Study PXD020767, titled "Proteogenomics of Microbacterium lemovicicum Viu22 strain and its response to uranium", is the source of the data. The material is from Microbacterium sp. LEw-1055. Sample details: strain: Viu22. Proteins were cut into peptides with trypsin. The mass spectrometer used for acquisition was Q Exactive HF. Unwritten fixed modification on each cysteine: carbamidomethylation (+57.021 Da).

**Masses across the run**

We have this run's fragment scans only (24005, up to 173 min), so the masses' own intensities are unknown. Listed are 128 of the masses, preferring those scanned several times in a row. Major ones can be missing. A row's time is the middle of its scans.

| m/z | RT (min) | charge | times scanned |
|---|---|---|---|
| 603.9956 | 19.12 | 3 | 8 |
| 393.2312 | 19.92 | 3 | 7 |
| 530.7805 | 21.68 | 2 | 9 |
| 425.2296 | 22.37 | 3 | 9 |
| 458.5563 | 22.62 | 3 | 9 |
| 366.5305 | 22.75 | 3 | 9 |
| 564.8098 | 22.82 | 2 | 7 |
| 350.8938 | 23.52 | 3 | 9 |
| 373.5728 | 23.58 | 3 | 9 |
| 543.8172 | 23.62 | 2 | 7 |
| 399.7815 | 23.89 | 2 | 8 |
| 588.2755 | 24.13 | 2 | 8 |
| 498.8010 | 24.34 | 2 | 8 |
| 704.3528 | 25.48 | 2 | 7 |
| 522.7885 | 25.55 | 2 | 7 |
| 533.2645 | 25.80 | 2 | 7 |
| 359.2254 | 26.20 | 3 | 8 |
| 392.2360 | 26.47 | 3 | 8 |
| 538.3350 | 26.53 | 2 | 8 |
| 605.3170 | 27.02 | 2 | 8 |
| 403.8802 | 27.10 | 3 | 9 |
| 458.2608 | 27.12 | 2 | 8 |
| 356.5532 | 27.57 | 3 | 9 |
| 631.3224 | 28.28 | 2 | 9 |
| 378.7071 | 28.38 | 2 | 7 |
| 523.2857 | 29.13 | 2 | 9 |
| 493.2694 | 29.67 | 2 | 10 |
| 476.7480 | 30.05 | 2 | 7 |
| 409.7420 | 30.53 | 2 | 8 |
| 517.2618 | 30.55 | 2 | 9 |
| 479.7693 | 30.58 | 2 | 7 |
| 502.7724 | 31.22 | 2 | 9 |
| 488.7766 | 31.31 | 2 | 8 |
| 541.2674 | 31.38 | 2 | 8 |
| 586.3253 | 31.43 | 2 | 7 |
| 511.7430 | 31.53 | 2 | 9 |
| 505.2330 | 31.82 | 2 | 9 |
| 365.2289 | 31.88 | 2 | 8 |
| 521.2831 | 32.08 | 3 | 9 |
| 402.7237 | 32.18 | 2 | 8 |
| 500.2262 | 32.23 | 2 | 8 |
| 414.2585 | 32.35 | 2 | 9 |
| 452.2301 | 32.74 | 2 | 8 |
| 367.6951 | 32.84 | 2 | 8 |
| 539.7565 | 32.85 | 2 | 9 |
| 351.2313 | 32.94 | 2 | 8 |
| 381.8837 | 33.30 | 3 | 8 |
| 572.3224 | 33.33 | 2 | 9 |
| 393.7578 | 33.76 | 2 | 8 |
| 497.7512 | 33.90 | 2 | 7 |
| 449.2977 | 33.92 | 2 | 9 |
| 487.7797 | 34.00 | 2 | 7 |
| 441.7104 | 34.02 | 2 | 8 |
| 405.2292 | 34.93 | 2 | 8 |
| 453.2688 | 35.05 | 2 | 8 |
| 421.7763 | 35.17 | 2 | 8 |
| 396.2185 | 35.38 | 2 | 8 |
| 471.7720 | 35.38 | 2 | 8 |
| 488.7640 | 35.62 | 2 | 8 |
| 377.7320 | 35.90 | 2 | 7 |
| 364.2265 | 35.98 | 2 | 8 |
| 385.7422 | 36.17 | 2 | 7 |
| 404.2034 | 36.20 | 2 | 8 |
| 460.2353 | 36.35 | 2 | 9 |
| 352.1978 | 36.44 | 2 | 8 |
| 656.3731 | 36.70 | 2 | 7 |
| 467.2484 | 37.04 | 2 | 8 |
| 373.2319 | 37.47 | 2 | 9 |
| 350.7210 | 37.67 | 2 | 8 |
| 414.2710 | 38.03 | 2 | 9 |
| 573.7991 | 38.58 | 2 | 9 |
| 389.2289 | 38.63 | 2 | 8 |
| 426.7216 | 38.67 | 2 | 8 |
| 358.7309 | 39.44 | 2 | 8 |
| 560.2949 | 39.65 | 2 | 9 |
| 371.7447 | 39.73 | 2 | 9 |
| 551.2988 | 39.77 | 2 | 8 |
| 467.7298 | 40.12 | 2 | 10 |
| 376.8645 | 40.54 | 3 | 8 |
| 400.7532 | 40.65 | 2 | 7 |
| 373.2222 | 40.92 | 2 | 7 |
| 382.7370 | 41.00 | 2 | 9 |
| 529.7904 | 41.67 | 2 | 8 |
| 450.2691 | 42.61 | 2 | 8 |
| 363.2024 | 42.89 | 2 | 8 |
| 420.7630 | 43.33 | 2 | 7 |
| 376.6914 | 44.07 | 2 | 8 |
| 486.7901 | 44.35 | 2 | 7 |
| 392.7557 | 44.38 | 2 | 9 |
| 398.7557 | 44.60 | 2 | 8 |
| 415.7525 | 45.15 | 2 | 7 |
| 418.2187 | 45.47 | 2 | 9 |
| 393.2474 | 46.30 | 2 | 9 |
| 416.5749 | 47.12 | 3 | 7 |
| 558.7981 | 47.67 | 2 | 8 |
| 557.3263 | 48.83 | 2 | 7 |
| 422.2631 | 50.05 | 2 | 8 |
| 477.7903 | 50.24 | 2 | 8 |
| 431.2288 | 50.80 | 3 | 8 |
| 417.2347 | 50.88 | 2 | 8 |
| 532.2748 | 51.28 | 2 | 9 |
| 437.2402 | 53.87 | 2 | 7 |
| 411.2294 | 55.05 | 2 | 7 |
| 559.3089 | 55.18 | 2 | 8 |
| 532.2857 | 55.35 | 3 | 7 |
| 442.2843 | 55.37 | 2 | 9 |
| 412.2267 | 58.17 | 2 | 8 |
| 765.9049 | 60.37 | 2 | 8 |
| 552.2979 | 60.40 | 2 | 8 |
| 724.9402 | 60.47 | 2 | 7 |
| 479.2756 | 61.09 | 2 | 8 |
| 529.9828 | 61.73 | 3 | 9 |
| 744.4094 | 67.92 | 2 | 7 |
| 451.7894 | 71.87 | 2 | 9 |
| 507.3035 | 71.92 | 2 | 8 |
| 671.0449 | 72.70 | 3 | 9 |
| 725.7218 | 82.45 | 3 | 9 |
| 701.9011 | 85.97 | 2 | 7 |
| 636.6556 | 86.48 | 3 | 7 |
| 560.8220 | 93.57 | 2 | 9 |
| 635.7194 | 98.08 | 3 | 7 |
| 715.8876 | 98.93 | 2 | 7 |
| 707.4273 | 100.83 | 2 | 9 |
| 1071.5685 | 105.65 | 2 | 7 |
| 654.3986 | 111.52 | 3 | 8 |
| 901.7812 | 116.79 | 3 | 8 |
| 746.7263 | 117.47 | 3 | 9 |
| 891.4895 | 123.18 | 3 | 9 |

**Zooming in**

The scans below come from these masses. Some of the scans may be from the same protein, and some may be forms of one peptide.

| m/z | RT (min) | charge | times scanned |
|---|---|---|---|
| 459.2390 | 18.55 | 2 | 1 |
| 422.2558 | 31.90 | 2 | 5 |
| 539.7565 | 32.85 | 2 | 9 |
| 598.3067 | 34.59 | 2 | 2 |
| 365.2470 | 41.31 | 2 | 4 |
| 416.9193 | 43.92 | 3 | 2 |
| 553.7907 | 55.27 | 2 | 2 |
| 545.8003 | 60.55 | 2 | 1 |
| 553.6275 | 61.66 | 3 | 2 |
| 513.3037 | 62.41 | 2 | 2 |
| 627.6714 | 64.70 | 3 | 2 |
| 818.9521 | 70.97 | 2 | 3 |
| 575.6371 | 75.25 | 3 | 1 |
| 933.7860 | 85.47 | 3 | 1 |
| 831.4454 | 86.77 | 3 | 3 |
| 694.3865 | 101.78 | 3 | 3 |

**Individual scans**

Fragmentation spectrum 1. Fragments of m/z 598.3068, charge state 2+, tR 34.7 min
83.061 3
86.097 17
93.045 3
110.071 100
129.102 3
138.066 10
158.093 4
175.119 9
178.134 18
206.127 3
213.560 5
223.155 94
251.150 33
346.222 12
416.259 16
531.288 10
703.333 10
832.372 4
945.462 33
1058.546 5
Rank 1: HILEGDDIAGR
How sure: secure, 99%
Peaks accounted for:
110.071: imm(H)
223.155: a2
945.462: y9
251.150: b2
86.097: imm(L/I)
416.259: y4
346.222: b3-H2O
703.333: y7
531.288: y5
175.119: y1
1058.546: y10
832.372: y8
158.093: y1-NH3

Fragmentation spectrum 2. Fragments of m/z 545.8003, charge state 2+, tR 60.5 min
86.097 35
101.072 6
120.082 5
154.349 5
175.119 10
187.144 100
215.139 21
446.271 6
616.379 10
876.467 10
Rank 1: TLEMAVTGIR
How sure: probable, 90%
Source protein: Transcription-repair-coupling factor (mfd, A0A4Y3QJ54, Microbacterium testaceum)
Peaks accounted for:
187.144: a2
86.097: imm(L/I)
215.139: b2
175.119: y1
616.379: y6
876.467: y8
446.271: y4

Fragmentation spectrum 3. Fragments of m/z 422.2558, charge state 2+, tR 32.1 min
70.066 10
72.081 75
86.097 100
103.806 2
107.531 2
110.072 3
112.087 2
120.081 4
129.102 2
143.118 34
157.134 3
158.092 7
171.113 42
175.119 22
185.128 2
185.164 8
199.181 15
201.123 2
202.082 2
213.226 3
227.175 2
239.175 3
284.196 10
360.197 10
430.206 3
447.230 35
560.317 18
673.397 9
Rank 1: VALISGGAR
How sure: secure, 99%
Peaks accounted for:
86.097: imm(L/I)
72.081: imm(V)
171.113: b2
447.230: y5
143.118: a2
175.119: y1
560.317: y6
199.181: internal LI-CO
284.196: b3
360.197: y4
673.397: y7
158.092: y1-NH3
157.134: internal AL-CO
430.206: y5-NH3
185.128: internal AL
227.175: internal LI
201.123: internal IS
202.082: internal SGG
112.087: imm(R-NH3)

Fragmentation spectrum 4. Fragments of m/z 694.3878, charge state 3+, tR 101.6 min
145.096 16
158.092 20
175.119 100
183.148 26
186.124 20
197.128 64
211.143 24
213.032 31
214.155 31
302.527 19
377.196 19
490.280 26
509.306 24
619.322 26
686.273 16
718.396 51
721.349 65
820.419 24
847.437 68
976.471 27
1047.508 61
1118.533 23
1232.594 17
Rank 1: QIGKVPLLNAAEEVELAMR
How sure: secure, 99%
Source protein: RNA polymerase sigma factor SigA (sigA, A0A2T7W450, Microbacterium testaceum)
Peaks accounted for:
175.119: y1
847.437: y7
197.128: internal VP
1047.508: y9
718.396: y6
214.155: a2
976.471: y8
183.148: internal PL-CO
490.280: y4
619.322: y5
211.143: internal PL
509.306: b5-NH3
1118.533: y10
186.124: internal GK
158.092: y1-NH3
377.196: y3
1232.594: y11

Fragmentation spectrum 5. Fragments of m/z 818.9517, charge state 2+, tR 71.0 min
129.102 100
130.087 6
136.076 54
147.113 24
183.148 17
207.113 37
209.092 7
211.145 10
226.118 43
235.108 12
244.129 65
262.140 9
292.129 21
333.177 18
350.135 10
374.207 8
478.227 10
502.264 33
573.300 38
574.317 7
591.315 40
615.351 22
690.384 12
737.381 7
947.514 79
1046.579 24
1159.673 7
Rank 1: AYDKLVPIYQIADK
How sure: secure, 99%
Peaks accounted for:
129.102: y1-H2O
947.514: y8
244.129: y2-H2O
136.076: imm(Y)
591.315: b5
573.300: b5-H2O
207.113: a2
502.264: internal PIYQ
1046.579: y9
147.113: y1
615.351: internal PIYQI
292.129: internal YQ
333.177: y3
183.148: internal PI-CO
235.108: b2
690.384: b6
350.135: b3
211.145: internal PI
478.227: b4
262.140: y2
374.207: internal PIY
574.317: y5
1159.673: y10
737.381: y6
130.087: y1-NH3

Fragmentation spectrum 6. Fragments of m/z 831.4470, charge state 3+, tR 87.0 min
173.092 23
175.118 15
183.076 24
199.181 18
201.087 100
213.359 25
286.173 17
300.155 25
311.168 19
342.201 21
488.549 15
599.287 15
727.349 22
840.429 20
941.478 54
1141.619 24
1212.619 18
Rank 1: EAVPVKAENQTLATVTLQNYFR
How sure: probable, 90%
Peaks accounted for:
201.087: b2
941.478: y7
300.155: b3
1141.619: y9
183.076: b2-H2O
173.092: a2
727.349: y5
840.429: y6
1212.619: y10
286.173: internal TLA
599.287: y4
175.118: y1

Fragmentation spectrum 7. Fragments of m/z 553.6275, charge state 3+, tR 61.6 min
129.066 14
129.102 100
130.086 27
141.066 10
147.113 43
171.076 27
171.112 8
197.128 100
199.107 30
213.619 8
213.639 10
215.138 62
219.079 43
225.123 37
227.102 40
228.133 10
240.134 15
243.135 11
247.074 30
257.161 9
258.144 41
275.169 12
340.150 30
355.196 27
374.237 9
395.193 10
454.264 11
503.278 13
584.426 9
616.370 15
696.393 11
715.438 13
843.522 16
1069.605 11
Rank 1: ELDMTPEKVIEVQK
How sure: secure, 99%
Source protein: RNA polymerase sigma factor SigA (sigA, A0A2T7W450, Microbacterium testaceum)
Peaks accounted for:
129.102: y1-H2O
215.138: a2
147.113: y1
258.144: y2-NH3
225.123: b2-H2O
340.150: b3-H2O
355.196: internal PEK
130.086: y1-NH3
843.522: y7
616.370: y5
503.278: y4
715.438: y6
275.169: y2
1069.605: y9
454.264: internal PEKV
696.393: internal PEKVIE
243.135: b2
257.161: y2-H2O
374.237: y3

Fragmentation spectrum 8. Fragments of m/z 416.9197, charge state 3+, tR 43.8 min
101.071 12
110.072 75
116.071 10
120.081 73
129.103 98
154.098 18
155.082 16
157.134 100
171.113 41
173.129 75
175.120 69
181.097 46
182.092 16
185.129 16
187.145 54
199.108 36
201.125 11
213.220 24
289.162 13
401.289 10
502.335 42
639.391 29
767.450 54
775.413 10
Rank 1: LAPTVGAHTLLR
How sure: secure, 99%
Peaks accounted for:
157.134: a2
110.072: imm(H)
173.129: internal TV-CO
175.120: y1
767.450: y7
181.097: internal PT-H2O
502.335: y4
171.113: internal PT-CO
199.108: internal PT
639.391: y5
185.129: b2
201.125: internal TV
401.289: y3

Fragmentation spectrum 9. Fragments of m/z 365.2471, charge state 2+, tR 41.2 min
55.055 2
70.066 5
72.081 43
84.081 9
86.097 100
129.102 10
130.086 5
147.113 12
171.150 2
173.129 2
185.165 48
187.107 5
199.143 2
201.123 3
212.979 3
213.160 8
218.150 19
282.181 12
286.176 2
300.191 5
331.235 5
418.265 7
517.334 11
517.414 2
Rank 1: LVVSLAK
How sure: favoured, 75%
Runners-up: IVVSLAK - outside chance, 20%
Leucine and isoleucine cannot be told apart here.
Source protein: RNA polymerase sigma factor SigA (sigA, A0A2T7W450, Microbacterium testaceum)
Peaks accounted for (best match):
86.097: imm(L/I)
185.165: a2
72.081: imm(V)
218.150: y2
147.113: y1
517.334: y5
129.102: y1-H2O
84.081: imm(K-NH3)
213.160: b2
418.265: y4
331.235: y3
130.086: y1-NH3
187.107: internal VS
300.191: y6-NH3++
201.123: y2-NH3
171.150: internal VV-CO
286.176: internal VVS
199.143: internal VV

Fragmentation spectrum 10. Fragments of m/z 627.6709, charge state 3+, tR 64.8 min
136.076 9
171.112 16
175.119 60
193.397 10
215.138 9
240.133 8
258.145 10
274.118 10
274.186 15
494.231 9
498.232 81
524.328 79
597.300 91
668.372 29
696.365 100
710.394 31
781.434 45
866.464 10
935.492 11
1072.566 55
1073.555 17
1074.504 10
Rank 1: REPDVVIGSFAADHVIR
How sure: secure, 99%
Peaks accounted for:
696.365: b6
597.300: b5
498.232: b4
524.328: y4
175.119: y1
1072.566: y10
781.434: y7
710.394: y6
668.372: a6
171.112: internal IG
935.492: b9-H2O
258.145: internal IGS
866.464: b8
240.133: internal IGS-H2O

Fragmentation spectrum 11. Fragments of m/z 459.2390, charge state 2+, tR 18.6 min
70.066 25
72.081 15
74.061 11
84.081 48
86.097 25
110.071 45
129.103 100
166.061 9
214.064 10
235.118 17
Rank 1: KSSLPDDR
How sure: outside chance, 35%
Source protein: CoA transferase (DC432_14065, A0A2T7VZU6, Microbacterium testaceum), if the peptide is right
Peaks accounted for:
84.081: imm(K-NH3)
86.097: imm(L/I)
70.066: imm(P)

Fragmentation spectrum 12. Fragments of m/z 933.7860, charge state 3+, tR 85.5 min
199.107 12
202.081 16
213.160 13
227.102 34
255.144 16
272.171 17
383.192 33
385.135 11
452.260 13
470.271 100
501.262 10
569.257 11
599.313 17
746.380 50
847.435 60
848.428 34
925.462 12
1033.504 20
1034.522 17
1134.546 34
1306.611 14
Rank 1: VISNSPTPEPAVDGETATWTFEPTPR
How sure: probable, 90%
Peaks accounted for:
470.271: y4
847.435: y7
746.380: y6
227.102: internal PE
1134.546: y9
383.192: internal SPTP
1033.504: y8
599.313: y5
272.171: y2
255.144: y2-NH3
202.081: internal SN
213.160: b2
452.260: y4-H2O
199.107: internal PT
925.462: b9
569.257: internal PAVDGE
501.262: b5

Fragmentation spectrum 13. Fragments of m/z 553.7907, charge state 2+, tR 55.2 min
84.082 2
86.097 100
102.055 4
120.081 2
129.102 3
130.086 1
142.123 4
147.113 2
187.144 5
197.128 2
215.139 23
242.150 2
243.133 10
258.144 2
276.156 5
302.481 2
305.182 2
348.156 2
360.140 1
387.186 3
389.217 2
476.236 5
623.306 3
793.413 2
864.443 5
Rank 1: IEAGLFAEEK
How sure: secure, 99%
Source protein: RNA polymerase sigma factor SigA (sigA, A0A2T7W450, Microbacterium testaceum)
Peaks accounted for:
86.097: imm(L/I)
215.139: a2
243.133: b2
276.156: y2
476.236: y4
864.443: y8
102.055: imm(E)
623.306: y5
129.102: y1-H2O
387.186: y3-H2O
147.113: y1
120.081: imm(F)
389.217: internal AGLF
84.082: imm(K-NH3)
793.413: y7
348.156: internal FAE
242.150: internal AGL
258.144: y2-H2O
130.086: y1-NH3

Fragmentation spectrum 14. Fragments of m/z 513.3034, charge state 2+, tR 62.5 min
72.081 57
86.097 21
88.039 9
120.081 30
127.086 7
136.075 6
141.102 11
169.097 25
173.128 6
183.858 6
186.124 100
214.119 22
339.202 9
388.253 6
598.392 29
Rank 1: NVVDPLQLK
How sure: probable, 90%
Source protein: Transcription-repair-coupling factor (mfd, A0A4Y3QJ54, Microbacterium testaceum)
Peaks accounted for:
186.124: a2
72.081: imm(V)
598.392: y5
214.119: b2
86.097: imm(L/I)
88.039: imm(D)
339.202: internal PLQ
388.253: y3

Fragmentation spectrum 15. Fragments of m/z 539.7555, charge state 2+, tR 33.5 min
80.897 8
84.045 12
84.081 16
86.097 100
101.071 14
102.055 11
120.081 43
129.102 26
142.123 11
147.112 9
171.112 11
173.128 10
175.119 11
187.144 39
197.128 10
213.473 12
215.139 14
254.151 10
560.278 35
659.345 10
Rank 1: no reliable match

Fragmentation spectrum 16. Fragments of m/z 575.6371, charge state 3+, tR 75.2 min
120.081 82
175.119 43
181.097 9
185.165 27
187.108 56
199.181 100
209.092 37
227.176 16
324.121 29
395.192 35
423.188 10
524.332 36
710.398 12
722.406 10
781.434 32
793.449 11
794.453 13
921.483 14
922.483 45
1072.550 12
Relative to scan 10, this peptide measures about 156.10 Da lighter. The peaks in common include scan 10's y1, y4, y6, y7 and y10.
Rank 1: EPDVVIGSFAADHVIR
How sure: probable, 90%
Peaks accounted for:
120.081: imm(F)
175.119: y1
209.092: b2-H2O
524.332: y4
781.434: y7
324.121: b3-H2O
710.398: y6
1072.550: y10
423.188: b4-H2O

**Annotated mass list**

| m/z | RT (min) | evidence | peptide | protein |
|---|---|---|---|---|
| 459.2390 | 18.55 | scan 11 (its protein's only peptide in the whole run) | KSSLPDDR (only a guess) | CoA transferase (A0A2T7VZU6), if the peptide is right (rests on one peptide) |
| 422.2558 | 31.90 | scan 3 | VALISGGAR | - |
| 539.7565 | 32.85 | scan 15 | unlabelled | - |
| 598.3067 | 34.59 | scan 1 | HILEGDDIAGR | - |
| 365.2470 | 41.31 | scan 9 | LVVSLAK (I or L uncertain) | sigA |
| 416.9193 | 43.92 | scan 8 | LAPTVGAHTLLR | - |
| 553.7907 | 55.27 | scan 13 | IEAGLFAEEK | sigA |
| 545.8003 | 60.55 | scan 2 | TLEMAVTGIR | mfd |
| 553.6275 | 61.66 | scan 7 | ELDMTPEKVIEVQK | sigA |
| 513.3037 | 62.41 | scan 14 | NVVDPLQLK | mfd |
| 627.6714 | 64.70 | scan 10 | REPDVVIGSFAADHVIR | - |
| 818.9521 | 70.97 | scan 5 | AYDKLVPIYQIADK | - |
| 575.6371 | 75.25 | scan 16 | EPDVVIGSFAADHVIR | - |
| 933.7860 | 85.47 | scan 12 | VISNSPTPEPAVDGETATWTFEPTPR | - |
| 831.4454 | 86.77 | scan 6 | EAVPVKAENQTLATVTLQNYFR | - |
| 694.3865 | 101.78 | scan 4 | QIGKVPLLNAAEEVELAMR | sigA |

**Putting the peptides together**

- Scans 2 and 14: 2 peptides of Transcription-repair-coupling factor (mfd, A0A4Y3QJ54, Microbacterium testaceum). These scans cover residues 501-509 and 804-813 of its 1195 residues.
- Scans 4, 7, 9 and 13: 4 peptides of RNA polymerase sigma factor SigA (sigA, A0A2T7W450, Microbacterium testaceum). These scans cover residues 150-178, 216-222 and 316-329 of its 442 residues.